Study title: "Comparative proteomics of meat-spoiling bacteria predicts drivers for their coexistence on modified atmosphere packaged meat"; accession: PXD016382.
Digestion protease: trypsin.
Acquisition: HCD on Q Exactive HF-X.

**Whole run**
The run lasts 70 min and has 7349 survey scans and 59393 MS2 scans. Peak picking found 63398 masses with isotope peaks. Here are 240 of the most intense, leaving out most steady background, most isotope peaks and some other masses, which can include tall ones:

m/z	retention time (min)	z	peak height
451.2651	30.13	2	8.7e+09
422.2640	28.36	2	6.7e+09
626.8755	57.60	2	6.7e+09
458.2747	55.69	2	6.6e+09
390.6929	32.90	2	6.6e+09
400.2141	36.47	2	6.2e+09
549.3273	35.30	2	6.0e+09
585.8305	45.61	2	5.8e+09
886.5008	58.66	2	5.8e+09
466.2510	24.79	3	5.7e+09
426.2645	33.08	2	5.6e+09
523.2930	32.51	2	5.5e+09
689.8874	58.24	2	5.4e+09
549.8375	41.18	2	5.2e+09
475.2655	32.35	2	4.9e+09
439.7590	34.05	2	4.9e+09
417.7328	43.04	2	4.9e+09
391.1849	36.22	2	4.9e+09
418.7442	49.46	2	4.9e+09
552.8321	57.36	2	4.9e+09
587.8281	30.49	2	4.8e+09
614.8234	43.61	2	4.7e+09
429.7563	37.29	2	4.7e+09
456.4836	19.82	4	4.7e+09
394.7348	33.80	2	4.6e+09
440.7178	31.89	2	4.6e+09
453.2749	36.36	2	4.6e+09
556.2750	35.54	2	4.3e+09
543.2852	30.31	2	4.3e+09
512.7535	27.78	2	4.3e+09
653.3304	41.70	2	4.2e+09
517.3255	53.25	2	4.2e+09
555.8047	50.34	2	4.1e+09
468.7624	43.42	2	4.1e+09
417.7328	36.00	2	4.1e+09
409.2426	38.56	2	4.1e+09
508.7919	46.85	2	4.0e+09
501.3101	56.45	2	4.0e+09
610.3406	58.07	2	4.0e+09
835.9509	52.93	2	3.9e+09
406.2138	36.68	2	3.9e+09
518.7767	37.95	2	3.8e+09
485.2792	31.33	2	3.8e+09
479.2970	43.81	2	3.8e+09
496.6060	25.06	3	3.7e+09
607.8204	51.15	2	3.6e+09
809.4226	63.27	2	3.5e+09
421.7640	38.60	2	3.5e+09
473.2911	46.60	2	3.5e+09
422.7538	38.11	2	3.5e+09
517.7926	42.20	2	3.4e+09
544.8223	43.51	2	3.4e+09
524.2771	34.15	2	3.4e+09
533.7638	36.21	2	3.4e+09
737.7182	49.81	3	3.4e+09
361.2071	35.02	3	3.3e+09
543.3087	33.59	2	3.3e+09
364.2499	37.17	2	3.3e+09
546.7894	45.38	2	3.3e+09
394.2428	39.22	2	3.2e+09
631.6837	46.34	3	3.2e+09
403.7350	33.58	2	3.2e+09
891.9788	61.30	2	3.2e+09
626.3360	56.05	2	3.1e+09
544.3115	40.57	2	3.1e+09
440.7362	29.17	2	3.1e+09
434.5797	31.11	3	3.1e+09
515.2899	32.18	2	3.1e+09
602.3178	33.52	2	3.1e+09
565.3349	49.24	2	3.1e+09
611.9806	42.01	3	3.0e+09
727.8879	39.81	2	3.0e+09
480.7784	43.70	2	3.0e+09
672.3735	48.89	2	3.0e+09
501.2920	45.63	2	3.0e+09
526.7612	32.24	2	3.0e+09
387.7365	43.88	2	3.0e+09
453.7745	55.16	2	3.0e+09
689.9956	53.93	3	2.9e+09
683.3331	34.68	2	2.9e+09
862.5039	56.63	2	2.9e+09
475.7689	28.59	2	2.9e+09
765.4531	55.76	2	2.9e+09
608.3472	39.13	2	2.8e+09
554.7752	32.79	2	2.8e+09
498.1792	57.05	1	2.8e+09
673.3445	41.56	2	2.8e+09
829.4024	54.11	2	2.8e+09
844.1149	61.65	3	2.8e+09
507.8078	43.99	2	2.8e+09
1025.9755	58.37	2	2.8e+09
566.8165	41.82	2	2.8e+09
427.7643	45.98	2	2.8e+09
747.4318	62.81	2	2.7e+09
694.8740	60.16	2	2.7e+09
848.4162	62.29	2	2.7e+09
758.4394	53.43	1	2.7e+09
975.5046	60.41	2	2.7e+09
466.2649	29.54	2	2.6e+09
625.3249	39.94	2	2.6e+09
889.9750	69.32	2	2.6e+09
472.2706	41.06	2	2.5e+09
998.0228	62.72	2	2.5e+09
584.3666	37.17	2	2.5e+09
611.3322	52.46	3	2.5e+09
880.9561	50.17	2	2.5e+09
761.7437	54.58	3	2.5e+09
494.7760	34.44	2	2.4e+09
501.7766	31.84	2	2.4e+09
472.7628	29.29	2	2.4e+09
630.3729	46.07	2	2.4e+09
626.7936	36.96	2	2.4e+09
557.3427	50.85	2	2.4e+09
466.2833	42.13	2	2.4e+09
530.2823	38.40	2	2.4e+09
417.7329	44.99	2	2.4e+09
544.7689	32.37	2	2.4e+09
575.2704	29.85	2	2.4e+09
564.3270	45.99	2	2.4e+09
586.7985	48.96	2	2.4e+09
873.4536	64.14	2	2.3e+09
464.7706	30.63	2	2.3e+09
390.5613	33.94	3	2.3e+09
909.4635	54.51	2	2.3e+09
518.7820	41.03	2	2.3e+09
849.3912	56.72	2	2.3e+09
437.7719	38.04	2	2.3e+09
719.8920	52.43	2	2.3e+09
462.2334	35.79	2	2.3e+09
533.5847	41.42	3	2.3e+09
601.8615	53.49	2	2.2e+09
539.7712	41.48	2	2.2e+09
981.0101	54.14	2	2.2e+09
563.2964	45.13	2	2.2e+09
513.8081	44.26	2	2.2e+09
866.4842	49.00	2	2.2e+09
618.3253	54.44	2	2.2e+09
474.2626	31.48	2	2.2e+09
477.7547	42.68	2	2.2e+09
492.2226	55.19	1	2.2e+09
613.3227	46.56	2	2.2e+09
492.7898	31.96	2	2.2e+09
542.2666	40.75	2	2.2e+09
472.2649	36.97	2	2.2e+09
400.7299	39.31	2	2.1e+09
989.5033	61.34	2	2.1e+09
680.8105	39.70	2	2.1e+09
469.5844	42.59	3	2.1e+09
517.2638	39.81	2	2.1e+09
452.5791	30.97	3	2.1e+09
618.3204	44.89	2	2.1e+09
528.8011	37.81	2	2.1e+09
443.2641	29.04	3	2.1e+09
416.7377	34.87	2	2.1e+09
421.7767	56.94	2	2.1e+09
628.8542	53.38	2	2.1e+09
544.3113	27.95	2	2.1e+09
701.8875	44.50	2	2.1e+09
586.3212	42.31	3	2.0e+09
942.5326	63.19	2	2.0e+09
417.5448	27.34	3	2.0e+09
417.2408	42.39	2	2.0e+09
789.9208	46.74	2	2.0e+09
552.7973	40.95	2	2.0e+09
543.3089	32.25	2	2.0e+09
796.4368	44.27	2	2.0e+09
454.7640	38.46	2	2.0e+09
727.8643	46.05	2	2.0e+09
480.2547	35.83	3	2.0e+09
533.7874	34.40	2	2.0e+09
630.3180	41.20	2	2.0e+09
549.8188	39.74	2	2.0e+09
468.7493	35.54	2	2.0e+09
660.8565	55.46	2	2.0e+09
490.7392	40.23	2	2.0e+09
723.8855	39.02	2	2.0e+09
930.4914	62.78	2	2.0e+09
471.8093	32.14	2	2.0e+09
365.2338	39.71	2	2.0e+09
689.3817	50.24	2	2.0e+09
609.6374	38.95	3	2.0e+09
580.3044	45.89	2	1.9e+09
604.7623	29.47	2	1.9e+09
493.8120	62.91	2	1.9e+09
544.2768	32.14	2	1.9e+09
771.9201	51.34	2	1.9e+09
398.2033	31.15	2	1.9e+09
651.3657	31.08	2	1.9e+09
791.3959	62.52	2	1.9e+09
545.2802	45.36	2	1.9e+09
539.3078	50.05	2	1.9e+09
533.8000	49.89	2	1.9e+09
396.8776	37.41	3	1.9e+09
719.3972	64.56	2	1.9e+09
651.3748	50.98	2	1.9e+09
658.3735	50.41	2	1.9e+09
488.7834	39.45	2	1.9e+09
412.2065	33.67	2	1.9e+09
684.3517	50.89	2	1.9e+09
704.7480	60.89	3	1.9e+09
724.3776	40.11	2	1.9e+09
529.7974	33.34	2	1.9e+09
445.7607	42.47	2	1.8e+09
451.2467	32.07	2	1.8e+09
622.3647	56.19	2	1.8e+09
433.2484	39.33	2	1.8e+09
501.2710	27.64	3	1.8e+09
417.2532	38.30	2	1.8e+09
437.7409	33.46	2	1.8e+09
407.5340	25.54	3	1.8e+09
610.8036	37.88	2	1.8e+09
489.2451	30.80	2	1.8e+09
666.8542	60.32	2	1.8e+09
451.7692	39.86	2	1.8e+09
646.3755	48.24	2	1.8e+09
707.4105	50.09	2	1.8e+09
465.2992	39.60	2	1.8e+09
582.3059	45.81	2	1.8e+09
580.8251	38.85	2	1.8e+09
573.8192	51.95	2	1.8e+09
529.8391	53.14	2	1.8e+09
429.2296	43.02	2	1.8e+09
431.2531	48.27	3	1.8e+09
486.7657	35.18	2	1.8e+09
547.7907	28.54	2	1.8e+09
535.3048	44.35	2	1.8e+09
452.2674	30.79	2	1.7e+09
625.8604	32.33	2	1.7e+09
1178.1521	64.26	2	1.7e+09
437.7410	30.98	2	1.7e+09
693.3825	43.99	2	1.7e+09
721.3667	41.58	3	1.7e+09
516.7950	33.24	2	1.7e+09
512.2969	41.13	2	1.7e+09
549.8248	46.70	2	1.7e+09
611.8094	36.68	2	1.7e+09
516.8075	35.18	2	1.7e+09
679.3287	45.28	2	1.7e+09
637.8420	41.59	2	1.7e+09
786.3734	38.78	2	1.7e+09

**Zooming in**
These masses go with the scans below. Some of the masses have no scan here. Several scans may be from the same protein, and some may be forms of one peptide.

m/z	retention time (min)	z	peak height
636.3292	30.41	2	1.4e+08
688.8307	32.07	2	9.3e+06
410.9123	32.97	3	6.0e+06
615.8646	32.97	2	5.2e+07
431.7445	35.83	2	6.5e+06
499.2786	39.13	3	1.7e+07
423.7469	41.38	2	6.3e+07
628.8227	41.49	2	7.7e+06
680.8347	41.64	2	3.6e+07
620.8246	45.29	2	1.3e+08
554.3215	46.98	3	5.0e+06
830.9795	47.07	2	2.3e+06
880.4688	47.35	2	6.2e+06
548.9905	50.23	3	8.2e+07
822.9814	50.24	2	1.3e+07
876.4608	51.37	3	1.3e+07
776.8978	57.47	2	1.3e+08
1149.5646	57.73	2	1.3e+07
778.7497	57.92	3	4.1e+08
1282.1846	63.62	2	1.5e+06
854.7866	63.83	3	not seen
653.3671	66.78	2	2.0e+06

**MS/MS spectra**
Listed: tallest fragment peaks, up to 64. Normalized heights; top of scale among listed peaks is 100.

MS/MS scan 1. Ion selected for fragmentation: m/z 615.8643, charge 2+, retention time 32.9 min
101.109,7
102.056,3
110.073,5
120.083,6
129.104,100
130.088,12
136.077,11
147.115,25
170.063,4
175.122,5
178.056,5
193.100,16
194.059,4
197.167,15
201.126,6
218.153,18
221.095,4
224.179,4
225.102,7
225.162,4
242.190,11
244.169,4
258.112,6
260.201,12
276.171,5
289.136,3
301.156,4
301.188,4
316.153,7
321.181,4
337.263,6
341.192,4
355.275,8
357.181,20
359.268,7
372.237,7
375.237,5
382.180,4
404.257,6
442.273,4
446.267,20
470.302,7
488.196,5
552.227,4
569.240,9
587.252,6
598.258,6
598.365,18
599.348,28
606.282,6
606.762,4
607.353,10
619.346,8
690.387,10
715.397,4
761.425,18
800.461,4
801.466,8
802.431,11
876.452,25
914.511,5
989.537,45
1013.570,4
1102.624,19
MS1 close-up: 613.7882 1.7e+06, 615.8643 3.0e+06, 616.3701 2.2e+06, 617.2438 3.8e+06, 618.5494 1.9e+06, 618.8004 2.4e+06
Assignment: KLLDAASQSVAK
Certainty: 99%
From: Dihydroxyacetone kinase family protein (C122C_1902, A0ABP2B2N0)
Matched peaks:
101.109,7 a1
102.056,3 ?
110.073,5 ?
120.083,6 ?
129.104,100 y1-H2O
130.088,12 y1-NH3
136.077,11 ?
147.115,25 y1
170.063,4 ?
175.122,5 ?
178.056,5 ?
193.100,16 ?
194.059,4 ?
197.167,15 ?
201.126,6 y2-NH3
218.153,18 y2
221.095,4 ?
224.179,4 b2-H2O
225.102,7 ?
225.162,4 b2-NH3
242.190,11 b2
244.169,4 ?
258.112,6 int. DAA
260.201,12 ?
276.171,5 ?
289.136,3 ?
301.156,4 ?
301.188,4 ?
316.153,7 ?
321.181,4 ?
337.263,6 b3-H2O
341.192,4 ?
355.275,8 b3
357.181,20 ?
359.268,7 ?
372.237,7 ?
375.237,5 ?
382.180,4 ?
404.257,6 y4
442.273,4 ?
446.267,20 ?
470.302,7 b4
488.196,5 ?
552.227,4 ?
569.240,9 ?
587.252,6 ?
598.258,6 ?
598.365,18 ?
599.348,28 ?
606.282,6 ?
606.762,4 ?
607.353,10 parent-NH3^2
619.346,8 y6
690.387,10 y7
715.397,4 ?
761.425,18 y8
800.461,4 ?
801.466,8 ?
802.431,11 ?
876.452,25 y9
914.511,5 b9
989.537,45 y10
1013.570,4 b10
1102.624,19 y11

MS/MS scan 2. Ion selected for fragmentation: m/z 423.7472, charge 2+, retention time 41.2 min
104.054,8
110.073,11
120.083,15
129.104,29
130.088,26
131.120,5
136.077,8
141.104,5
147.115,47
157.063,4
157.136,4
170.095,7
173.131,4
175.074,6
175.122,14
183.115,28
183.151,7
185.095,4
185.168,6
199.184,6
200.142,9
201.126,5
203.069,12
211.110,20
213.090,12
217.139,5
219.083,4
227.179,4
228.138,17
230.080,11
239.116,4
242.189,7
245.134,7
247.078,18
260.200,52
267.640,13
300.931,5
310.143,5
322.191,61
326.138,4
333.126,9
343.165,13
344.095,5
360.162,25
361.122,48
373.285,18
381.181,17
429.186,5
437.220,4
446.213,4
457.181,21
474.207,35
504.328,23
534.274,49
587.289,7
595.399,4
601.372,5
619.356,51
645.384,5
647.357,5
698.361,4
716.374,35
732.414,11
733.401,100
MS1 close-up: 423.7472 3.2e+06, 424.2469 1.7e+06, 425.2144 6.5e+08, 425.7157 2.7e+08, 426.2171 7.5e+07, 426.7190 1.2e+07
Assignment: LNDMIIK
Certainty: 98%
From: Dihydroxyacetone kinase family protein (C122C_1902, A0ABP2B2N0)
Matched peaks:
104.054,8 immonium M
110.073,11 ?
120.083,15 ?
129.104,29 y1-H2O
130.088,26 y1-NH3
131.120,5 ?
136.077,8 ?
141.104,5 ?
147.115,47 y1
157.063,4 ?
157.136,4 ?
170.095,7 ?
173.131,4 ?
175.074,6 ?
175.122,14 ?
183.115,28 ?
183.151,7 ?
185.095,4 ?
185.168,6 ?
199.184,6 int. II-CO
200.142,9 a2
201.126,5 ?
203.069,12 ?
211.110,20 b2-NH3
213.090,12 ?
217.139,5 int. MI-CO
219.083,4 int. DM-CO
227.179,4 int. II
228.138,17 b2
230.080,11 int. ND
239.116,4 ?
242.189,7 y2-H2O
245.134,7 int. MI
247.078,18 int. DM
260.200,52 y2
267.640,13 ?
300.931,5 ?
310.143,5 ?
322.191,61 ?
326.138,4 b3-NH3
333.126,9 ?
343.165,13 b3
344.095,5 ?
360.162,25 int. DMI
361.122,48 int. NDM
373.285,18 y3
381.181,17 ?
429.186,5 ?
437.220,4 ?
446.213,4 a4
457.181,21 b4-NH3
474.207,35 b4
504.328,23 y4
534.274,49 ?
587.289,7 b5
595.399,4 ?
601.372,5 ?
619.356,51 y5
645.384,5 ?
647.357,5 ?
698.361,4 ?
716.374,35 y6-NH3
732.414,11 ?
733.401,100 y6

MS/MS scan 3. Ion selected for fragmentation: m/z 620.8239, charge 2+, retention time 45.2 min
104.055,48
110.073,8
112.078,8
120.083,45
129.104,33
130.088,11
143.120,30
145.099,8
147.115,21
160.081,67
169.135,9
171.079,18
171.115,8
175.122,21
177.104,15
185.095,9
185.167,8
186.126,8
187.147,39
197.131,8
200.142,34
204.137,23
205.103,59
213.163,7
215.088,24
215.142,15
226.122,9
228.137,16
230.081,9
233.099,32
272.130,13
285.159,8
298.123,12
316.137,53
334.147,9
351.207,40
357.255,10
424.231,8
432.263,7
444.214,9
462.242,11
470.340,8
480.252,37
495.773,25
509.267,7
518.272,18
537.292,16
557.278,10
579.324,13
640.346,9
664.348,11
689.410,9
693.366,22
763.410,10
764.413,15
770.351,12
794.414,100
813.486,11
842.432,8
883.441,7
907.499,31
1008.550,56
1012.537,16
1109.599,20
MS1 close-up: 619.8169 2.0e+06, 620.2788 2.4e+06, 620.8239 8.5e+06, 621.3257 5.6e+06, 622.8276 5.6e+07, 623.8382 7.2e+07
Assignment: MTTITNVEFGK
Certainty: 99%
From: Dihydroxyacetone kinase family protein (C122C_1902, A0ABP2B2N0)
Matched peaks:
104.055,48 immonium M
110.073,8 ?
112.078,8 ?
120.083,45 immonium F
129.104,33 y1-H2O
130.088,11 y1-NH3
143.120,30 ?
145.099,8 ?
147.115,21 y1
160.081,67 ?
169.135,9 ?
171.079,18 ?
171.115,8 ?
175.122,21 ?
177.104,15 ?
185.095,9 ?
185.167,8 ?
186.126,8 y2-H2O
187.147,39 int. TI-CO
197.131,8 int. TI-H2O
200.142,34 ?
204.137,23 y2
205.103,59 a2
213.163,7 ?
215.088,24 b2-H2O
215.142,15 int. TI
226.122,9 ?
228.137,16 ?
230.081,9 ?
233.099,32 b2
272.130,13 ?
285.159,8 ?
298.123,12 ?
316.137,53 b3-H2O
334.147,9 b3
351.207,40 y3
357.255,10 ?
424.231,8 ?
432.263,7 ?
444.214,9 int. TNVE
462.242,11 y4-H2O
470.340,8 ?
480.252,37 y4
495.773,25 y9-H2O^2
509.267,7 ?
518.272,18 ?
537.292,16 ?
557.278,10 ?
579.324,13 y5
640.346,9 ?
664.348,11 ?
689.410,9 ?
693.366,22 y6
763.410,10 ?
764.413,15 ?
770.351,12 ?
794.414,100 y7
813.486,11 ?
842.432,8 ?
883.441,7 ?
907.499,31 y8
1008.550,56 y9
1012.537,16 ?
1109.599,20 y10

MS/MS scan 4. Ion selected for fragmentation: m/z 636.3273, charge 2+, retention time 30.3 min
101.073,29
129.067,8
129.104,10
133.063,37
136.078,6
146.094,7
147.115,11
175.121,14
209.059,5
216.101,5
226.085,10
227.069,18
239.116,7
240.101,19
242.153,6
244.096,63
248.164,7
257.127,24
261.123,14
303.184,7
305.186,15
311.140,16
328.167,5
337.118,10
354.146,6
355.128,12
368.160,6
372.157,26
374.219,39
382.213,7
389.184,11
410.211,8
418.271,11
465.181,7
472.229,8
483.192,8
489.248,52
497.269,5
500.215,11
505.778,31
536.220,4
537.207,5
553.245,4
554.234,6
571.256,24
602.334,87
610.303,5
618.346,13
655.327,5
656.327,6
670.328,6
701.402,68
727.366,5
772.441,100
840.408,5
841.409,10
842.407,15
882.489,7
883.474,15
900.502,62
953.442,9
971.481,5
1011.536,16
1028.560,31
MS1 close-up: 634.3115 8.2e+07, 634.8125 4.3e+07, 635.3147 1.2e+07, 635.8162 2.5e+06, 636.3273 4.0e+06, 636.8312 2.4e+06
Assignment: DQQQAVIDAQR
Certainty: 99%
From: Dihydroxyacetone kinase family protein (C122C_1902, A0ABP2B2N0)
Matched peaks:
101.073,29 immonium Q
129.067,8 ?
129.104,10 ?
133.063,37 ?
136.078,6 ?
146.094,7 ?
147.115,11 ?
175.121,14 y1
209.059,5 ?
216.101,5 a2
226.085,10 b2-H2O
227.069,18 b2-NH3
239.116,7 ?
240.101,19 ?
242.153,6 ?
244.096,63 b2
248.164,7 ?
257.127,24 int. QQ
261.123,14 ?
303.184,7 y2
305.186,15 ?
311.140,16 ?
328.167,5 int. QQA
337.118,10 ?
354.146,6 b3-H2O
355.128,12 b3-NH3
368.160,6 ?
372.157,26 b3
374.219,39 y3
382.213,7 ?
389.184,11 ?
410.211,8 ?
418.271,11 ?
465.181,7 ?
472.229,8 ?
483.192,8 b4-NH3
489.248,52 y4
497.269,5 ?
500.215,11 b4
505.778,31 y9-H2O^2
536.220,4 ?
537.207,5 ?
553.245,4 b5-H2O
554.234,6 ?
571.256,24 b5
602.334,87 y5
610.303,5 ?
618.346,13 ?
655.327,5 ?
656.327,6 ?
670.328,6 b6
701.402,68 y6
727.366,5 ?
772.441,100 y7
840.408,5 ?
841.409,10 ?
842.407,15 ?
882.489,7 y8-H2O
883.474,15 y8-NH3
900.502,62 y8
953.442,9 ?
971.481,5 ?
1011.536,16 y9-NH3
1028.560,31 y9

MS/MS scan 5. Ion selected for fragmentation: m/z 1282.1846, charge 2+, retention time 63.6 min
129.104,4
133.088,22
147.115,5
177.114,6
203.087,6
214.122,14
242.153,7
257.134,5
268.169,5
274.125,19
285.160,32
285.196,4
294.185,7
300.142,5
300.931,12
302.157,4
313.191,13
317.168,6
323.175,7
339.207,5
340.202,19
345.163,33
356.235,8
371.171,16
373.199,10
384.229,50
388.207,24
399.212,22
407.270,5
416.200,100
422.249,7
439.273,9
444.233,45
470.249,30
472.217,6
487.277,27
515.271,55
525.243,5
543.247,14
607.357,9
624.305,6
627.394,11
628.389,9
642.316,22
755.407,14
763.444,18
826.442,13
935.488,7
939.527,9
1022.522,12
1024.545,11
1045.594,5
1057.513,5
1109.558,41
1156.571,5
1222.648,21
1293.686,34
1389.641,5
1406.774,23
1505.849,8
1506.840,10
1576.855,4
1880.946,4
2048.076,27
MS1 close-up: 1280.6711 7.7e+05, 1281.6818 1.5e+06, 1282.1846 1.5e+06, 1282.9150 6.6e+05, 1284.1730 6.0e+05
Assignment: MAAAAVPASDTAVIAISSGDGVAELFK as its M+1 isotope
Certainty: 99%
From: Dihydroxyacetone kinase family protein (C122C_1902, A0ABP2B2N0)
Matched peaks:
129.104,4 y1-H2O
133.088,22 ?
147.115,5 y1
177.114,6 ?
203.087,6 b2
214.122,14 int. AAA
242.153,7 int. AAV
257.134,5 ?
268.169,5 int. AVP
274.125,19 b3
285.160,32 int. AAAA
285.196,4 ?
294.185,7 y2
300.142,5 ?
300.931,12 ?
302.157,4 ?
313.191,13 int. AAAV
317.168,6 a4
323.175,7 ?
339.207,5 int. AAVP
340.202,19 ?
345.163,33 b4
356.235,8 ?
371.171,16 ?
373.199,10 ?
384.229,50 ?
388.207,24 a5
399.212,22 ?
407.270,5 y3
416.200,100 b5
422.249,7 ?
439.273,9 ?
444.233,45 ?
470.249,30 ?
472.217,6 ?
487.277,27 a6
515.271,55 b6
525.243,5 ?
543.247,14 int. PASDTA
607.357,9 y5
624.305,6 ?
627.394,11 ?
628.389,9 ?
642.316,22 ?
755.407,14 ?
763.444,18 y7
826.442,13 ?
935.488,7 y9
939.527,9 ?
1022.522,12 y10
1024.545,11 y21^2
1045.594,5 ?
1057.513,5 b12
1109.558,41 y11
1156.571,5 b13
1222.648,21 y12
1293.686,34 y13
1389.641,5 ?
1406.774,23 y14
1505.849,8 y15
1506.840,10 y15 isotope
1576.855,4 ?
1880.946,4 ?
2048.076,27 y21

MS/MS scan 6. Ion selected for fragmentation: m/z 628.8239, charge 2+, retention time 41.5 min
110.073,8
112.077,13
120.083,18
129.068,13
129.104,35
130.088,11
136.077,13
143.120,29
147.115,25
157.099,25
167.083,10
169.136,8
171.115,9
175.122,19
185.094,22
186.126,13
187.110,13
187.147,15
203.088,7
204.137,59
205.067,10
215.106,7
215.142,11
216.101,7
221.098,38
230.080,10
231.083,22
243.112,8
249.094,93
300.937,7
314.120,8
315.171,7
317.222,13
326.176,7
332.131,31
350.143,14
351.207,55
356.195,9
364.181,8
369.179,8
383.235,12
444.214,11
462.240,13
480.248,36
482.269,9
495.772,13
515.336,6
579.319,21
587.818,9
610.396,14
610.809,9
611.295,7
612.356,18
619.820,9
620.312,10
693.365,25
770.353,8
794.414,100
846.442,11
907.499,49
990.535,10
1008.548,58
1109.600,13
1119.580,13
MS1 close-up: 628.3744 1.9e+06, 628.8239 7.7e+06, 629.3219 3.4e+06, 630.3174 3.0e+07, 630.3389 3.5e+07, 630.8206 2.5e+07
Compared with scan 3, the neutral mass is about 16.00 Da heavier. The peaks in common include scan 3's y3, y4, y5, y6, y7, y8, y9 and y10. Shifted by that mass: scan 3's b2 to 249.094, b3 to 350.143.
Assignment: M[Oxidation]TTITNVEFGK
Certainty: 99%
From: Dihydroxyacetone kinase family protein (C122C_1902, A0ABP2B2N0)
Matched peaks:
110.073,8 ?
112.077,13 ?
120.083,18 immonium F
129.068,13 ?
129.104,35 y1-H2O
130.088,11 y1-NH3
136.077,13 ?
143.120,29 ?
147.115,25 y1
157.099,25 ?
167.083,10 ?
169.136,8 ?
171.115,9 ?
175.122,19 ?
185.094,22 b2-CH4SO
186.126,13 y2-H2O
187.110,13 y2-NH3
187.147,15 int. TI-CO
203.088,7 ?
204.137,59 y2
205.067,10 ?
215.106,7 ?
215.142,11 int. TI
216.101,7 int. TN
221.098,38 a2
230.080,10 ?
231.083,22 b2-H2O
243.112,8 ?
249.094,93 b2
300.937,7 ?
314.120,8 ?
315.171,7 int. TNV
317.222,13 ?
326.176,7 ?
332.131,31 b3-H2O
350.143,14 b3
351.207,55 y3
356.195,9 ?
364.181,8 ?
369.179,8 ?
383.235,12 ?
444.214,11 int. TNVE
462.240,13 y4-H2O
480.248,36 y4
482.269,9 ?
495.772,13 y9-H2O^2
515.336,6 ?
579.319,21 y5
587.818,9 ?
610.396,14 ?
610.809,9 ?
611.295,7 ?
612.356,18 ?
619.820,9 parent-H2O^2
620.312,10 parent-NH3^2
693.365,25 y6
770.353,8 ?
794.414,100 y7
846.442,11 ?
907.499,49 y8
990.535,10 y9-H2O
1008.548,58 y9
1109.600,13 y10
1119.580,13 ?

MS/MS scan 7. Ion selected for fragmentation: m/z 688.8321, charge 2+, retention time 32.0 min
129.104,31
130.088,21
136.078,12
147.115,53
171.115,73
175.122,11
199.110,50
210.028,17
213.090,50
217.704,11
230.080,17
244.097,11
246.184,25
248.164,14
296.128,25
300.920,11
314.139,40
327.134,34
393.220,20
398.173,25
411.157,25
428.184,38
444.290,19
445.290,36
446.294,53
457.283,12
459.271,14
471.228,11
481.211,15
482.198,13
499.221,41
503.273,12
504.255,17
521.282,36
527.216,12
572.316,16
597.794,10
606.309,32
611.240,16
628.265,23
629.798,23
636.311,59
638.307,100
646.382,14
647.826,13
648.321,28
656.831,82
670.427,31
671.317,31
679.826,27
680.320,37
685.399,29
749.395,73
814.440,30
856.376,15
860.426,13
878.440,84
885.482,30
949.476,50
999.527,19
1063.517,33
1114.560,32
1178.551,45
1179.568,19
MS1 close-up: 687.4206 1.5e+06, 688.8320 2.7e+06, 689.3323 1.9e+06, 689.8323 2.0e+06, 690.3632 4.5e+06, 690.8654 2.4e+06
Assignment: TPDNAELDQM[Oxidation]VK
Certainty: 99%
From: Dihydroxyacetone kinase family protein (C122C_1902, A0ABP2B2N0)
Matched peaks:
129.104,31 y1-H2O
130.088,21 y1-NH3
136.078,12 ?
147.115,53 y1
171.115,73 a2
175.122,11 ?
199.110,50 b2
210.028,17 ?
213.090,50 int. PD
217.704,11 ?
230.080,17 int. DN
244.097,11 int. DQ
246.184,25 y2
248.164,14 ?
296.128,25 b3-H2O
300.920,11 ?
314.139,40 b3
327.134,34 int. PDN
393.220,20 y3
398.173,25 int. PDNA
411.157,25 b4-NH3
428.184,38 b4
444.290,19 ?
445.290,36 ?
446.294,53 ?
457.283,12 y4-CH4SO
459.271,14 ?
471.228,11 a5
481.211,15 b5-H2O
482.198,13 b5-NH3
499.221,41 b5
503.273,12 y4-H2O
504.255,17 y4-NH3
521.282,36 y4
527.216,12 int. PDNAE
572.316,16 ?
597.794,10 ?
606.309,32 y11-CH4SO^2
611.240,16 b6-NH3
628.265,23 b6
629.798,23 y11-NH3^2
636.311,59 y5
638.307,100 y11^2
646.382,14 ?
647.826,13 ?
648.321,28 ?
656.831,82 parent-CH4SO^2
670.427,31 ?
671.317,31 ?
679.826,27 parent-H2O^2
680.320,37 parent-NH3^2
685.399,29 y6-CH4SO
749.395,73 y6
814.440,30 y7-CH4SO
856.376,15 b8
860.426,13 y7-H2O
878.440,84 y7
885.482,30 y8-CH4SO
949.476,50 y8
999.527,19 y9-CH4SO
1063.517,33 y9
1114.560,32 ?
1178.551,45 y10
1179.568,19 ?

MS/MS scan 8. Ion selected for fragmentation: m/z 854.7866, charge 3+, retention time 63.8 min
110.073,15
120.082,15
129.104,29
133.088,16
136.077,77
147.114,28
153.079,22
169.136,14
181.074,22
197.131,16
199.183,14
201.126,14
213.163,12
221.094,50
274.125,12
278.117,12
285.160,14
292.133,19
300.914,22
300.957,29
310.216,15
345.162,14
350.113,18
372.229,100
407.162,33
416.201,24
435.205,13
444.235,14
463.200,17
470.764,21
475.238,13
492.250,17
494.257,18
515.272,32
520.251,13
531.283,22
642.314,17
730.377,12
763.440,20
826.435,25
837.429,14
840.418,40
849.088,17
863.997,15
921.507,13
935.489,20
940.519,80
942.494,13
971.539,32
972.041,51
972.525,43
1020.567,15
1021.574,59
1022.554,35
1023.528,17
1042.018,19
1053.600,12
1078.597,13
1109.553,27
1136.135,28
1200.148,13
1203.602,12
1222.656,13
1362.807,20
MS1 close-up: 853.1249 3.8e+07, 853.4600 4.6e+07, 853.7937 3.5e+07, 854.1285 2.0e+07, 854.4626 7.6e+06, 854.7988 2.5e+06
Assignment: MAAAAVPASDTAVIAISSGDGVAELFK
Certainty: 90%
From: Dihydroxyacetone kinase family protein (C122C_1902, A0ABP2B2N0)
Matched peaks:
110.073,15 ?
120.082,15 immonium F
129.104,29 y1-H2O
133.088,16 ?
136.077,77 ?
147.114,28 y1
153.079,22 ?
169.136,14 ?
181.074,22 ?
197.131,16 ?
199.183,14 ?
201.126,14 ?
213.163,12 ?
221.094,50 ?
274.125,12 b3
278.117,12 ?
285.160,14 ?
292.133,19 ?
300.914,22 ?
300.957,29 ?
310.216,15 ?
345.162,14 b4
350.113,18 ?
372.229,100 ?
407.162,33 ?
416.201,24 b5
435.205,13 ?
444.235,14 ?
463.200,17 ?
470.764,21 ?
475.238,13 ?
492.250,17 ?
494.257,18 ?
515.272,32 b6
520.251,13 ?
531.283,22 ?
642.314,17 ?
730.377,12 ?
763.440,20 y7
826.435,25 ?
837.429,14 ?
840.418,40 ?
849.088,17 ?
863.997,15 ?
921.507,13 ?
935.489,20 y9
940.519,80 ?
942.494,13 ?
971.539,32 ?
972.041,51 ?
972.525,43 ?
1020.567,15 ?
1021.574,59 ?
1022.554,35 ?
1023.528,17 ?
1042.018,19 ?
1053.600,12 ?
1078.597,13 ?
1109.553,27 y11
1136.135,28 ?
1200.148,13 ?
1203.602,12 ?
1222.656,13 y12
1362.807,20 ?

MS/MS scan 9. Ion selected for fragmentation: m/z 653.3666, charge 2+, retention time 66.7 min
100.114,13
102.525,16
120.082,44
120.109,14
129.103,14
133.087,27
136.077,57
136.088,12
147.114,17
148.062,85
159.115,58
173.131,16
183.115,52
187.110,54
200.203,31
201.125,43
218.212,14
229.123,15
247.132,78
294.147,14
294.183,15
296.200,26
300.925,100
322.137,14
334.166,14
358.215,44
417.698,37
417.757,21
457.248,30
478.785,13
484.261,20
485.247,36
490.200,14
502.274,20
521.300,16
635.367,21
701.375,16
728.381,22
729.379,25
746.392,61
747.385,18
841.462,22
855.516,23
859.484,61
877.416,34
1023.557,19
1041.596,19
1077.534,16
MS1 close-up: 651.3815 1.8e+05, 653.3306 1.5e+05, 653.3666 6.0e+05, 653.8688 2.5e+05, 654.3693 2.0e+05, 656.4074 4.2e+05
Assignment: QPLYPFLISVE
Certainty: 95%
From: Dihydroxyacetone kinase family protein (C122C_1902, A0ABP2B2N0)
Matched peaks:
100.114,13 ?
102.525,16 ?
120.082,44 immonium F
120.109,14 ?
129.103,14 ?
133.087,27 ?
136.077,57 immonium Y
136.088,12 ?
147.114,17 ?
148.062,85 y1
159.115,58 ?
173.131,16 ?
183.115,52 ?
187.110,54 ?
200.203,31 ?
201.125,43 ?
218.212,14 ?
229.123,15 y2-H2O
247.132,78 y2
294.147,14 ?
294.183,15 ?
296.200,26 ?
300.925,100 ?
322.137,14 ?
334.166,14 y3
358.215,44 int. PFL
417.698,37 ?
417.757,21 ?
457.248,30 ?
478.785,13 ?
484.261,20 b4-H2O
485.247,36 b4-NH3
490.200,14 ?
502.274,20 b4
521.300,16 ?
635.367,21 ?
701.375,16 ?
728.381,22 b6-H2O
729.379,25 ?
746.392,61 b6
747.385,18 ?
841.462,22 ?
855.516,23 ?
859.484,61 b7
877.416,34 ?
1023.557,19 ?
1041.596,19 b9-H2O
1077.534,16 ?

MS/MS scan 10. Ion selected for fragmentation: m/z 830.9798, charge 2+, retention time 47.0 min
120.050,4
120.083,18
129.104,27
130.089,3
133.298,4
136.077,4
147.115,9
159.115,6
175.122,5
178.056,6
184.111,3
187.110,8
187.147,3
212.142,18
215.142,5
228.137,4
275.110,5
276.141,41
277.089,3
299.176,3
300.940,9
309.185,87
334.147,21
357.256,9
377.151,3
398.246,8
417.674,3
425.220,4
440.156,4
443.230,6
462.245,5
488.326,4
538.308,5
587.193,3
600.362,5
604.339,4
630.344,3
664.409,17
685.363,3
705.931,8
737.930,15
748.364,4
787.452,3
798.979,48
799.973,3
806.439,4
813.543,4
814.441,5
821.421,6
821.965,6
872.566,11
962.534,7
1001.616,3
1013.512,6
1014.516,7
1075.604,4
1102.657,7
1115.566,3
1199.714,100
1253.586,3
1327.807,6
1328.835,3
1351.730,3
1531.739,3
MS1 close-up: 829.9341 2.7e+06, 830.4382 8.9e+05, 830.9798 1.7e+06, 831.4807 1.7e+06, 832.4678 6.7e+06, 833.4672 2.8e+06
Assignment: SVM[Oxidation]KPTEGTILTVIR
Certainty: 99%
From: Dihydroxyacetone kinase family protein (C122C_1902, A0ABP2B2N0)
Matched peaks:
120.050,4 ?
120.083,18 ?
129.104,27 ?
130.089,3 ?
133.298,4 ?
136.077,4 ?
147.115,9 ?
159.115,6 a2
175.122,5 y1
178.056,6 ?
184.111,3 ?
187.110,8 b2
187.147,3 ?
212.142,18 ?
215.142,5 ?
228.137,4 ?
275.110,5 ?
276.141,41 ?
277.089,3 ?
299.176,3 ?
300.940,9 ?
309.185,87 ?
334.147,21 b3
357.256,9 ?
377.151,3 ?
398.246,8 b4-CH4SO
417.674,3 ?
425.220,4 ?
440.156,4 ?
443.230,6 ?
462.245,5 b4
488.326,4 y4
538.308,5 ?
587.193,3 ?
600.362,5 y11^2
604.339,4 ?
630.344,3 ?
664.409,17 y12^2
685.363,3 ?
705.931,8 y13-CH4SO^2
737.930,15 y13^2
748.364,4 ?
787.452,3 y14^2
798.979,48 parent-CH4SO^2
799.973,3 ?
806.439,4 ?
813.543,4 ?
814.441,5 ?
821.421,6 ?
821.965,6 parent-H2O^2
872.566,11 y8
962.534,7 ?
1001.616,3 y9
1013.512,6 ?
1014.516,7 ?
1075.604,4 ?
1102.657,7 y10
1115.566,3 ?
1199.714,100 y11
1253.586,3 ?
1327.807,6 y12
1328.835,3 ?
1351.730,3 ?
1531.739,3 ?

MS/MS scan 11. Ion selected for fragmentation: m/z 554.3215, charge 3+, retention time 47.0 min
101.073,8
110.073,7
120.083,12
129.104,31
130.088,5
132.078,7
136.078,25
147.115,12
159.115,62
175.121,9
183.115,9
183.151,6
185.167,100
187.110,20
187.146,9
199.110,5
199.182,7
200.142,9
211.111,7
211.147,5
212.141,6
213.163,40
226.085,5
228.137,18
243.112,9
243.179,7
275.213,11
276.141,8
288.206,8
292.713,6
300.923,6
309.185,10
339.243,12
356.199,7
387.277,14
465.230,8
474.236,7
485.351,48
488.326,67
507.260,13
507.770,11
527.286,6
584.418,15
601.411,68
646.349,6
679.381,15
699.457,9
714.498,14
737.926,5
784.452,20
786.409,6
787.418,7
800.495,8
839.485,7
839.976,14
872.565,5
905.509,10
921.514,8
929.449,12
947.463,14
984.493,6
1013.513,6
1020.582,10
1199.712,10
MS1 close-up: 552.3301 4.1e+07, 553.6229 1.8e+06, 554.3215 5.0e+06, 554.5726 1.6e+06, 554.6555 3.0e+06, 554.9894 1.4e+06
Same neutral mass as scan 10, at another charge and at about the same time. Recurring here: scan 10's b2, y1, y4, y8, y11 and y13^2.
Assignment: SVM[Oxidation]KPTEGTILTVIR
Certainty: 99%
From: Dihydroxyacetone kinase family protein (C122C_1902, A0ABP2B2N0)
Matched peaks:
101.073,8 ?
110.073,7 ?
120.083,12 ?
129.104,31 ?
130.088,5 ?
132.078,7 ?
136.078,25 ?
147.115,12 ?
159.115,62 a2
175.121,9 y1
183.115,9 ?
183.151,6 ?
185.167,100 ?
187.110,20 b2
187.146,9 ?
199.110,5 ?
199.182,7 ?
200.142,9 ?
211.111,7 ?
211.147,5 ?
212.141,6 ?
213.163,40 ?
226.085,5 ?
228.137,18 ?
243.112,9 ?
243.179,7 ?
275.213,11 ?
276.141,8 ?
288.206,8 y2
292.713,6 ?
300.923,6 ?
309.185,10 ?
339.243,12 ?
356.199,7 ?
387.277,14 y3
465.230,8 b9-H2O^2
474.236,7 b9^2
485.351,48 ?
488.326,67 y4
507.260,13 ?
507.770,11 ?
527.286,6 ?
584.418,15 ?
601.411,68 y5
646.349,6 ?
679.381,15 ?
699.457,9 ?
714.498,14 y6
737.926,5 y13^2
784.452,20 ?
786.409,6 ?
787.418,7 ?
800.495,8 ?
839.485,7 ?
839.976,14 ?
872.565,5 y8
905.509,10 ?
921.514,8 ?
929.449,12 b9-H2O
947.463,14 b9
984.493,6 ?
1013.513,6 ?
1020.582,10 ?
1199.712,10 y11

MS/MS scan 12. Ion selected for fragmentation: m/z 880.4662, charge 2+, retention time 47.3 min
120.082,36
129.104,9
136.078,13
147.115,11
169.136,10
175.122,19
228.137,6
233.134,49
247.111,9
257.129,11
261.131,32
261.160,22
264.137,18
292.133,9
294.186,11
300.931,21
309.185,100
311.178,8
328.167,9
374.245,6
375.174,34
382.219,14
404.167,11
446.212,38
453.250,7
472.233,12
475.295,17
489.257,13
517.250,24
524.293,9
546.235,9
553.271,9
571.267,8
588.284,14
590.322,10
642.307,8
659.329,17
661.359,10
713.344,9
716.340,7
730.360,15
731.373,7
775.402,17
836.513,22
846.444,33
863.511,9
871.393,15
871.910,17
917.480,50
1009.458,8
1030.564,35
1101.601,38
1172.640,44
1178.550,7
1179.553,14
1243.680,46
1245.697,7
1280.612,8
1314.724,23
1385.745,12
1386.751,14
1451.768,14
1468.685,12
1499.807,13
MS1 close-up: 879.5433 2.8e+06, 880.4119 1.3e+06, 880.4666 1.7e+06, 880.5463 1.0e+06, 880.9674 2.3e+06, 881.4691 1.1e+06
Assignment: M[Oxidation]INAAAAALAANADTINK
Certainty: 99%
From: Dihydroxyacetone kinase family protein (C122C_1902, A0ABP2B2N0)
Matched peaks:
120.082,36 ?
129.104,9 y1-H2O
136.078,13 ?
147.115,11 y1
169.136,10 ?
175.122,19 ?
228.137,6 int. IN
233.134,49 a2
247.111,9 ?
257.129,11 int. NAA
261.131,32 b2
261.160,22 y2
264.137,18 ?
292.133,9 ?
294.186,11 ?
300.931,21 ?
309.185,100 ?
311.178,8 ?
328.167,9 int. NAAA
374.245,6 y3
375.174,34 b3
382.219,14 ?
404.167,11 ?
446.212,38 b4
453.250,7 b5-CH4SO
472.233,12 ?
475.295,17 y4
489.257,13 a5
517.250,24 b5
524.293,9 b6-CH4SO
546.235,9 ?
553.271,9 ?
571.267,8 b6-NH3
588.284,14 b6
590.322,10 y5
642.307,8 b7-NH3
659.329,17 b7
661.359,10 y6
713.344,9 b8-NH3
716.340,7 ?
730.360,15 b8
731.373,7 ?
775.402,17 y7
836.513,22 ?
846.444,33 y8
863.511,9 ?
871.393,15 ?
871.910,17 ?
917.480,50 y9
1009.458,8 ?
1030.564,35 y10
1101.601,38 y11
1172.640,44 y12
1178.550,7 ?
1179.553,14 ?
1243.680,46 y13
1245.697,7 ?
1280.612,8 ?
1314.724,23 y14
1385.745,12 y15
1386.751,14 y15 isotope
1451.768,14 ?
1468.685,12 ?
1499.807,13 y16

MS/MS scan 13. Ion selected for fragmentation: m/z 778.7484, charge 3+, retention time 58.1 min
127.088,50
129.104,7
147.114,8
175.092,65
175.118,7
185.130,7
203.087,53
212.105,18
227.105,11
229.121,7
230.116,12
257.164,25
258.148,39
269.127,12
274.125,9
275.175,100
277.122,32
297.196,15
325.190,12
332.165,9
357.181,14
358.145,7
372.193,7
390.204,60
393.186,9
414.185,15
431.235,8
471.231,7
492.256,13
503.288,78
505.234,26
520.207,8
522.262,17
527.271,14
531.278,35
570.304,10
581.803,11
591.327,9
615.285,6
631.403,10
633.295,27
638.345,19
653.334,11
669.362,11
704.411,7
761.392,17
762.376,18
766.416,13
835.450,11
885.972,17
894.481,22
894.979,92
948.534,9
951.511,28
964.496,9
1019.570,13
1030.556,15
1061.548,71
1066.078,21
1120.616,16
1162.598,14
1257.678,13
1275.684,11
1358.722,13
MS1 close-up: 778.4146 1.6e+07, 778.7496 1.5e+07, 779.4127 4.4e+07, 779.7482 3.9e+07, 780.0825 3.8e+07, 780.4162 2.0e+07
Assignment: unassigned

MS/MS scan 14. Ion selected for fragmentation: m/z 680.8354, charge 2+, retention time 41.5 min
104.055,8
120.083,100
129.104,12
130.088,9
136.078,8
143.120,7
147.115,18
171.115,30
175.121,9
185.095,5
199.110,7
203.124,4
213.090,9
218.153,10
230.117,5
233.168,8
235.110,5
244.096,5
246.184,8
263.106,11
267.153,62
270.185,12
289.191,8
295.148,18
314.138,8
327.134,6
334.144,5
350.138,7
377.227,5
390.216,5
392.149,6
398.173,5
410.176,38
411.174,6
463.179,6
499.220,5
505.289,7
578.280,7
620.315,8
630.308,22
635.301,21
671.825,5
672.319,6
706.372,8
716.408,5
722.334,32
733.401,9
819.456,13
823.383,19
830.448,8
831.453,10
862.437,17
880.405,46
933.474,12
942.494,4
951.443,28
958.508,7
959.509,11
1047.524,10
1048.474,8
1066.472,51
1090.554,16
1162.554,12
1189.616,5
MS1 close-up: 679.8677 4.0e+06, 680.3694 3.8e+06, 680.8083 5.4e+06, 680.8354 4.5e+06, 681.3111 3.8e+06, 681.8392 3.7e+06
Compared with scan 7, the neutral mass is about 15.99 Da lighter. The peaks in common include scan 7's b2, b3, b5, y1 and y2. Shifted by that mass: that scan's y3 to 377.227, y4 to 505.289, y5 to 620.315, y6 to 733.401, y7 to 862.437.
Assignment: TPDNAELDQMVK
Certainty: 99%
From: Dihydroxyacetone kinase family protein (C122C_1902, A0ABP2B2N0)
Matched peaks:
104.055,8 immonium M
120.083,100 ?
129.104,12 y1-H2O
130.088,9 y1-NH3
136.078,8 ?
143.120,7 ?
147.115,18 y1
171.115,30 a2
175.121,9 ?
185.095,5 ?
199.110,7 b2
203.124,4 ?
213.090,9 ?
218.153,10 ?
230.117,5 ?
233.168,8 ?
235.110,5 ?
244.096,5 ?
246.184,8 y2
263.106,11 ?
267.153,62 ?
270.185,12 ?
289.191,8 ?
295.148,18 ?
314.138,8 b3
327.134,6 int. PDN
334.144,5 ?
350.138,7 ?
377.227,5 y3
390.216,5 ?
392.149,6 ?
398.173,5 int. PDNA
410.176,38 b4-H2O
411.174,6 ?
463.179,6 ?
499.220,5 b5
505.289,7 y4
578.280,7 ?
620.315,8 y5
630.308,22 y11^2
635.301,21 ?
671.825,5 parent-H2O^2
672.319,6 parent-NH3^2
706.372,8 ?
716.408,5 ?
722.334,32 ?
733.401,9 y6
819.456,13 ?
823.383,19 ?
830.448,8 ?
831.453,10 ?
862.437,17 y7
880.405,46 ?
933.474,12 y8
942.494,4 ?
951.443,28 ?
958.508,7 ?
959.509,11 ?
1047.524,10 y9
1048.474,8 ?
1066.472,51 ?
1090.554,16 ?
1162.554,12 y10
1189.616,5 ?
Probably co-isolated: FFDAGTSGGMSGAR/2 at m/z 680.80, with y1 175.121; b2 295.148; y4 390.216; y6 578.280; y7 635.301; y8 722.334; y9 823.383; y10 880.405; y11 951.443; y12 1066.472

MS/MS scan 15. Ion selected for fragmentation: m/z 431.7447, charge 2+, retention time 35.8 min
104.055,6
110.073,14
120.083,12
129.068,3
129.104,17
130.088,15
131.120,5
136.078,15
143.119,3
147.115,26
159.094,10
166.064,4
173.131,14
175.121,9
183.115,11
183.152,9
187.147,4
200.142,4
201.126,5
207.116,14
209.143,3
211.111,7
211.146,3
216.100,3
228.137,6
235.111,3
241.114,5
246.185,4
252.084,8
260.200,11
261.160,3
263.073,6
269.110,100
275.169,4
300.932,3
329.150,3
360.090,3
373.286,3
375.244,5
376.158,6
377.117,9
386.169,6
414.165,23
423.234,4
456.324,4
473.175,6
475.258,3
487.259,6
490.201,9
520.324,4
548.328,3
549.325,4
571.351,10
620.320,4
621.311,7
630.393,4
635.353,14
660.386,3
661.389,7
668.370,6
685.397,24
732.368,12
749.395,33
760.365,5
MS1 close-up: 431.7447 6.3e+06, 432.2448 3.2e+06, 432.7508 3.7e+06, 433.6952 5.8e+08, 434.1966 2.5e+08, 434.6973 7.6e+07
Compared with scan 2, this peptide measures about 16.00 Da heavier. Shared peaks include scan 2's b2, y1, y2 and y3. Shifted by that mass: scan 2's b4 to 490.201, y4 to 520.324, y5 to 635.353, y6 to 749.395.
Assignment: LNDM[Oxidation]IIK
Certainty: 98%
From: Dihydroxyacetone kinase family protein (C122C_1902, A0ABP2B2N0)
Matched peaks:
104.055,6 immonium M
110.073,14 ?
120.083,12 ?
129.068,3 ?
129.104,17 y1-H2O
130.088,15 y1-NH3
131.120,5 ?
136.078,15 ?
143.119,3 ?
147.115,26 y1
159.094,10 ?
166.064,4 ?
173.131,14 ?
175.121,9 ?
183.115,11 ?
183.152,9 ?
187.147,4 ?
200.142,4 a2
201.126,5 ?
207.116,14 ?
209.143,3 ?
211.111,7 b2-NH3
211.146,3 ?
216.100,3 ?
228.137,6 b2
235.111,3 ?
241.114,5 ?
246.185,4 ?
252.084,8 ?
260.200,11 y2
261.160,3 ?
263.073,6 ?
269.110,100 ?
275.169,4 ?
300.932,3 ?
329.150,3 ?
360.090,3 ?
373.286,3 y3
375.244,5 ?
376.158,6 int. DM[Oxidation]I
377.117,9 int. NDM[Oxidation]
386.169,6 ?
414.165,23 ?
423.234,4 parent-NH3^2
456.324,4 y4-CH4SO
473.175,6 b4-NH3
475.258,3 ?
487.259,6 ?
490.201,9 b4
520.324,4 y4
548.328,3 ?
549.325,4 ?
571.351,10 y5-CH4SO
620.320,4 ?
621.311,7 ?
630.393,4 ?
635.353,14 y5
660.386,3 ?
661.389,7 ?
668.370,6 ?
685.397,24 y6-CH4SO
732.368,12 y6-NH3
749.395,33 y6
760.365,5 ?

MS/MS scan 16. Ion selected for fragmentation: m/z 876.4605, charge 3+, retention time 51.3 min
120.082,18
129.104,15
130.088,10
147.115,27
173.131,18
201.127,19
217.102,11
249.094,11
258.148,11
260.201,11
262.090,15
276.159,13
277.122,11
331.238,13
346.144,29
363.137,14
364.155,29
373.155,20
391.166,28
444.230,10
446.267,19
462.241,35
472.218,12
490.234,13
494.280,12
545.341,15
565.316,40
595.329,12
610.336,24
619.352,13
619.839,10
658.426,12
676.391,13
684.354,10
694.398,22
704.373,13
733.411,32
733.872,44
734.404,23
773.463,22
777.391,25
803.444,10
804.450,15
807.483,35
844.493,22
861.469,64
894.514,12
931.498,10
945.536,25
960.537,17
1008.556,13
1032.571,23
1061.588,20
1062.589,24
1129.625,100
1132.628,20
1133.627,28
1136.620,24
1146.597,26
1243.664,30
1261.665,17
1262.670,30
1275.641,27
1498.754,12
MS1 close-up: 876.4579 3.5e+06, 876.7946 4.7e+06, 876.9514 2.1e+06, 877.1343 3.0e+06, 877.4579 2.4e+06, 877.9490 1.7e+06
Assignment: SLGVHTVISGGQTM[Oxidation]NPSTADIVDAIK
Certainty: 99%
From: Dihydroxyacetone kinase family protein (C122C_1902, A0ABP2B2N0)
Matched peaks:
120.082,18 ?
129.104,15 y1-H2O
130.088,10 y1-NH3
147.115,27 y1
173.131,18 a2
201.127,19 b2
217.102,11 ?
249.094,11 int. TM[Oxidation]
258.148,11 b3
260.201,11 y2
262.090,15 int. M[Oxidation]N
276.159,13 ?
277.122,11 ?
331.238,13 y3
346.144,29 ?
363.137,14 int. TM[Oxidation]N
364.155,29 ?
373.155,20 ?
391.166,28 ?
444.230,10 ?
446.267,19 y4
462.241,35 ?
472.218,12 ?
490.234,13 ?
494.280,12 b5
545.341,15 y5
565.316,40 y11^2
595.329,12 b6
610.336,24 b13-H2O^2
619.352,13 ?
619.839,10 ?
658.426,12 y6
676.391,13 b7-H2O
684.354,10 ?
694.398,22 b7
704.373,13 ?
733.411,32 ?
733.872,44 ?
734.404,23 ?
773.463,22 ?
777.391,25 ?
803.444,10 ?
804.450,15 ?
807.483,35 b8
844.493,22 y8
861.469,64 ?
894.514,12 b9
931.498,10 ?
945.536,25 y9
960.537,17 ?
1008.556,13 b11
1032.571,23 y10
1061.588,20 ?
1062.589,24 ?
1129.625,100 y11
1132.628,20 ?
1133.627,28 ?
1136.620,24 b12
1146.597,26 ?
1243.664,30 y12
1261.665,17 y25-H2O^2
1262.670,30 ?
1275.641,27 ?
1498.754,12 b15

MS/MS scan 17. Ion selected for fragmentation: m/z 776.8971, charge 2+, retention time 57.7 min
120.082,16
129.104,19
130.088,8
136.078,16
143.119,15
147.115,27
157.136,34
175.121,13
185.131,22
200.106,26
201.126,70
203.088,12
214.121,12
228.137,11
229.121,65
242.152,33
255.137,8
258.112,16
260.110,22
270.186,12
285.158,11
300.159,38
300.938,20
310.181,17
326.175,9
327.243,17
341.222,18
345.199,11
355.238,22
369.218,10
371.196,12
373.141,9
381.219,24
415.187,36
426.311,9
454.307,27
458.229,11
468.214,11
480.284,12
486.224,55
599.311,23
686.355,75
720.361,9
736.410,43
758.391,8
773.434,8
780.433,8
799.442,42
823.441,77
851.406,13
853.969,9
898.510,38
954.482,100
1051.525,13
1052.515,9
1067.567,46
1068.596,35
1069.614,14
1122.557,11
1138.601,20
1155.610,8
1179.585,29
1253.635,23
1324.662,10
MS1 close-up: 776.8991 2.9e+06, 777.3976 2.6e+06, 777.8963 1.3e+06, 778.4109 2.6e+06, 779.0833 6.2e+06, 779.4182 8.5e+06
Assignment: DLADALMSGAQVAYK
Certainty: 99%
From: Dihydroxyacetone kinase family protein (C122C_1902, A0ABP2B2N0)
Matched peaks:
120.082,16 ?
129.104,19 y1-H2O
130.088,8 y1-NH3
136.078,16 immonium Y
143.119,15 ?
147.115,27 y1
157.136,34 int. LA-CO
175.121,13 ?
185.131,22 int. LA
200.106,26 int. AQ
201.126,70 a2
203.088,12 ?
214.121,12 ?
228.137,11 int. QV
229.121,65 b2
242.152,33 ?
255.137,8 ?
258.112,16 int. ADA
260.110,22 ?
270.186,12 ?
285.158,11 ?
300.159,38 b3
300.938,20 ?
310.181,17 y2
326.175,9 ?
327.243,17 ?
341.222,18 ?
345.199,11 ?
355.238,22 ?
369.218,10 ?
371.196,12 int. LADA
373.141,9 ?
381.219,24 y3
415.187,36 b4
426.311,9 ?
454.307,27 ?
458.229,11 a5
468.214,11 b5-H2O
480.284,12 y4
486.224,55 b5
599.311,23 b6
686.355,75 ?
720.361,9 ?
736.410,43 y7
758.391,8 ?
773.434,8 ?
780.433,8 ?
799.442,42 ?
823.441,77 y8
851.406,13 ?
853.969,9 ?
898.510,38 ?
954.482,100 y9
1051.525,13 ?
1052.515,9 ?
1067.567,46 y10
1068.596,35 ?
1069.614,14 ?
1122.557,11 ?
1138.601,20 y11
1155.610,8 ?
1179.585,29 ?
1253.635,23 y12
1324.662,10 y13

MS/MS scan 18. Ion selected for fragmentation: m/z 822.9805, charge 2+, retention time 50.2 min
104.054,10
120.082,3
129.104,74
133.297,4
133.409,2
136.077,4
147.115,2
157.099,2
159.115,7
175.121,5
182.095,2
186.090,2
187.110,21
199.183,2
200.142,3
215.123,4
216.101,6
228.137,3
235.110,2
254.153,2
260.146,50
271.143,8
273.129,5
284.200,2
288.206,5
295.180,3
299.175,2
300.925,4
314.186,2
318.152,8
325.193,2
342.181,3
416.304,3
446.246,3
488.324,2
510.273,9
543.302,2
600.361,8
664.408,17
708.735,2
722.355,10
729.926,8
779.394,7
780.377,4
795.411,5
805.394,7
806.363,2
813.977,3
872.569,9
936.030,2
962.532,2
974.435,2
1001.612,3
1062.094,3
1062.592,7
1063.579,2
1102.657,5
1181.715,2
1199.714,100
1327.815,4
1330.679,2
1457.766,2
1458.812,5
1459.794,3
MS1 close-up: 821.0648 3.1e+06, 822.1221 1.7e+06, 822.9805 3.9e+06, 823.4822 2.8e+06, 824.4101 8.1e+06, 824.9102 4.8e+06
Compared with scan 11, this peptide measures about 16.00 Da lighter. Recurring here: scan 11's b2, y1, y2, y4, y8 and y11. Shifted by that mass, divided by the ion's charge: that scan's y13^2 to 729.926.
Assignment: SVMKPTEGTILTVIR
Certainty: 99%
From: Dihydroxyacetone kinase family protein (C122C_1902, A0ABP2B2N0)
Matched peaks:
104.054,10 immonium M
120.082,3 ?
129.104,74 ?
133.297,4 ?
133.409,2 ?
136.077,4 ?
147.115,2 ?
157.099,2 ?
159.115,7 a2
175.121,5 y1
182.095,2 ?
186.090,2 ?
187.110,21 b2
199.183,2 ?
200.142,3 ?
215.123,4 ?
216.101,6 ?
228.137,3 ?
235.110,2 ?
254.153,2 ?
260.146,50 int. MK
271.143,8 ?
273.129,5 ?
284.200,2 ?
288.206,5 y2
295.180,3 ?
299.175,2 ?
300.925,4 ?
314.186,2 ?
318.152,8 b3
325.193,2 ?
342.181,3 ?
416.304,3 ?
446.246,3 b4
488.324,2 y4
510.273,9 ?
543.302,2 b5
600.361,8 y11^2
664.408,17 y12^2
708.735,2 ?
722.355,10 ?
729.926,8 y13^2
779.394,7 ?
780.377,4 ?
795.411,5 ?
805.394,7 ?
806.363,2 ?
813.977,3 parent-H2O^2
872.569,9 y8
936.030,2 ?
962.532,2 ?
974.435,2 ?
1001.612,3 y9
1062.094,3 ?
1062.592,7 ?
1063.579,2 ?
1102.657,5 y10
1181.715,2 y11-H2O
1199.714,100 y11
1327.815,4 y12
1330.679,2 ?
1457.766,2 ?
1458.812,5 ?
1459.794,3 ?

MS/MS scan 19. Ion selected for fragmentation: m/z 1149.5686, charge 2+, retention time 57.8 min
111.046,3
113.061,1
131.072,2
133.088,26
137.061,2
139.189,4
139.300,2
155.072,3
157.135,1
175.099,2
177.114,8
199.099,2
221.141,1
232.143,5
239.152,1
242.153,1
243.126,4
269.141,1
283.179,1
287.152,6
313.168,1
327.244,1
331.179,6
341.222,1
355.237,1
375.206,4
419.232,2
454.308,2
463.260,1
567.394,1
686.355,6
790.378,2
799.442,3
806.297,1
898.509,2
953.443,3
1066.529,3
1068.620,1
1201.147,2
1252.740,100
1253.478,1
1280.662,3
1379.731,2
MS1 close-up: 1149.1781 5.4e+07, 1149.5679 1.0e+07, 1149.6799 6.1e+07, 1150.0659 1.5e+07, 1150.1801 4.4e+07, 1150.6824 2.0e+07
Assignment: MIDDDSEIVTIIYGENTNQK
Certainty: 90%
From: Dihydroxyacetone kinase family protein (C122C_1902, A0ABP2B2N0)
Matched peaks:
111.046,3 ?
113.061,1 ?
131.072,2 ?
133.088,26 ?
137.061,2 ?
139.189,4 ?
139.300,2 ?
155.072,3 ?
157.135,1 ?
175.099,2 ?
177.114,8 ?
199.099,2 ?
221.141,1 ?
232.143,5 ?
239.152,1 ?
242.153,1 ?
243.126,4 ?
269.141,1 ?
283.179,1 ?
287.152,6 ?
313.168,1 ?
327.244,1 ?
331.179,6 ?
341.222,1 ?
355.237,1 ?
375.206,4 ?
419.232,2 ?
454.308,2 ?
463.260,1 ?
567.394,1 ?
686.355,6 ?
790.378,2 y7
799.442,3 ?
806.297,1 b7
898.509,2 ?
953.443,3 y8
1066.529,3 y9
1068.620,1 ?
1201.147,2 ?
1252.740,100 ?
1253.478,1 ?
1280.662,3 y11
1379.731,2 y12

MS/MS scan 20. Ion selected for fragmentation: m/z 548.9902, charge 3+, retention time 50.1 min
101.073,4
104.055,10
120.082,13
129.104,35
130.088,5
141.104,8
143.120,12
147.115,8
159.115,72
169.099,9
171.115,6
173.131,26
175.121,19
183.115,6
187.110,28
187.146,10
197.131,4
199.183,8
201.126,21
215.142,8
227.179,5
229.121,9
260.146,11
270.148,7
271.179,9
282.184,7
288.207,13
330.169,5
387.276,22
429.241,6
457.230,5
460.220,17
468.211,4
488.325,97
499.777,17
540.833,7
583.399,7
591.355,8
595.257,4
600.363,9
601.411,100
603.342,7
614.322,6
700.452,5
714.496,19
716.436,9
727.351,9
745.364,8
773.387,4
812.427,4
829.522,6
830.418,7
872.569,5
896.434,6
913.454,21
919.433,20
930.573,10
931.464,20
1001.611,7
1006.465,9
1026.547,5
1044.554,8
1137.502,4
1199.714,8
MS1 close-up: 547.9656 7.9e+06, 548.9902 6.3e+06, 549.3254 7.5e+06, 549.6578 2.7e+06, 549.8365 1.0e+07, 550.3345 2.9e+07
Same neutral mass as scan 18, at another charge and at about the same time. Recurring here: scan 18's b2, y1, y2, y4, y8, y9, y11 and y11^2.
Assignment: SVMKPTEGTILTVIR
Certainty: 99%
From: Dihydroxyacetone kinase family protein (C122C_1902, A0ABP2B2N0)
Matched peaks:
101.073,4 ?
104.055,10 immonium M
120.082,13 ?
129.104,35 ?
130.088,5 ?
141.104,8 ?
143.120,12 ?
147.115,8 ?
159.115,72 a2
169.099,9 b2-H2O
171.115,6 ?
173.131,26 int. TV-CO
175.121,19 y1
183.115,6 int. TV-H2O
187.110,28 b2
187.146,10 int. TI-CO
197.131,4 int. TI-H2O
199.183,8 int. IL-CO
201.126,21 int. TV
215.142,8 int. TI
227.179,5 int. IL
229.121,9 ?
260.146,11 int. MK
270.148,7 ?
271.179,9 y2-NH3
282.184,7 ?
288.207,13 y2
330.169,5 ?
387.276,22 y3
429.241,6 ?
457.230,5 b9-H2O^2
460.220,17 ?
468.211,4 ?
488.325,97 y4
499.777,17 ?
540.833,7 ?
583.399,7 y5-H2O
591.355,8 y11-H2O^2
595.257,4 ?
600.363,9 y11^2
601.411,100 y5
603.342,7 ?
614.322,6 ?
700.452,5 ?
714.496,19 y6
716.436,9 ?
727.351,9 ?
745.364,8 ?
773.387,4 ?
812.427,4 ?
829.522,6 ?
830.418,7 b8
872.569,5 y8
896.434,6 ?
913.454,21 b9-H2O
919.433,20 ?
930.573,10 ?
931.464,20 b9
1001.611,7 y9
1006.465,9 ?
1026.547,5 b10-H2O
1044.554,8 b10
1137.502,4 ?
1199.714,8 y11

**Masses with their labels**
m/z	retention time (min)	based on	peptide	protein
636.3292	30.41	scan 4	DQQQAVIDAQR	Dihydroxyacetone kinase family protein (A0ABP2B2N0)
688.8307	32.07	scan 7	TPDNAELDQM[Oxidation]VK	Dihydroxyacetone kinase family protein (A0ABP2B2N0)
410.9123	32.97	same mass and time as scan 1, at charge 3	KLLDAASQSVAK	Dihydroxyacetone kinase family protein (A0ABP2B2N0)
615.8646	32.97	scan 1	KLLDAASQSVAK	Dihydroxyacetone kinase family protein (A0ABP2B2N0)
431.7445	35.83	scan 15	LNDM[Oxidation]IIK	Dihydroxyacetone kinase family protein (A0ABP2B2N0)
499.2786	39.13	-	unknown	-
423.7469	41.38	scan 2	LNDMIIK	Dihydroxyacetone kinase family protein (A0ABP2B2N0)
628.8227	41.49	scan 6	M[Oxidation]TTITNVEFGK	Dihydroxyacetone kinase family protein (A0ABP2B2N0)
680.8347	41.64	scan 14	TPDNAELDQMVK	Dihydroxyacetone kinase family protein (A0ABP2B2N0)
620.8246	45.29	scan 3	MTTITNVEFGK	Dihydroxyacetone kinase family protein (A0ABP2B2N0)
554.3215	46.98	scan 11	SVM[Oxidation]KPTEGTILTVIR	Dihydroxyacetone kinase family protein (A0ABP2B2N0)
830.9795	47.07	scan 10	SVM[Oxidation]KPTEGTILTVIR	Dihydroxyacetone kinase family protein (A0ABP2B2N0)
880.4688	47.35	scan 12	M[Oxidation]INAAAAALAANADTINK	Dihydroxyacetone kinase family protein (A0ABP2B2N0)
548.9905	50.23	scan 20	SVMKPTEGTILTVIR	Dihydroxyacetone kinase family protein (A0ABP2B2N0)
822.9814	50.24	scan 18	SVMKPTEGTILTVIR	Dihydroxyacetone kinase family protein (A0ABP2B2N0)
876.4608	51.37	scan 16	SLGVHTVISGGQTM[Oxidation]NPSTADIVDAIK	Dihydroxyacetone kinase family protein (A0ABP2B2N0)
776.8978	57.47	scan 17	DLADALMSGAQVAYK	Dihydroxyacetone kinase family protein (A0ABP2B2N0)
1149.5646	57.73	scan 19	MIDDDSEIVTIIYGENTNQK	Dihydroxyacetone kinase family protein (A0ABP2B2N0)
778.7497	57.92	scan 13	unknown	-
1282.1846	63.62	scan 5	MAAAAVPASDTAVIAISSGDGVAELFK as its M+1 isotope	Dihydroxyacetone kinase family protein (A0ABP2B2N0)
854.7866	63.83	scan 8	MAAAAVPASDTAVIAISSGDGVAELFK	Dihydroxyacetone kinase family protein (A0ABP2B2N0)
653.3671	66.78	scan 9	QPLYPFLISVE	Dihydroxyacetone kinase family protein (A0ABP2B2N0)

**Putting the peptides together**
- Scans 1, 2, 3, 4, 5, 6, 7, 8, 9, 10, 11, 12, 14, 15, 16, 17, 18, 19 and 20: 12 peptides of Dihydroxyacetone kinase family protein (C122C_1902, A0ABP2B2N0). These scans cover residues 4-32, 110-139, 215-226, 322-332, 341-393, 476-482, 500-531 and 556-566 of its 566 residues.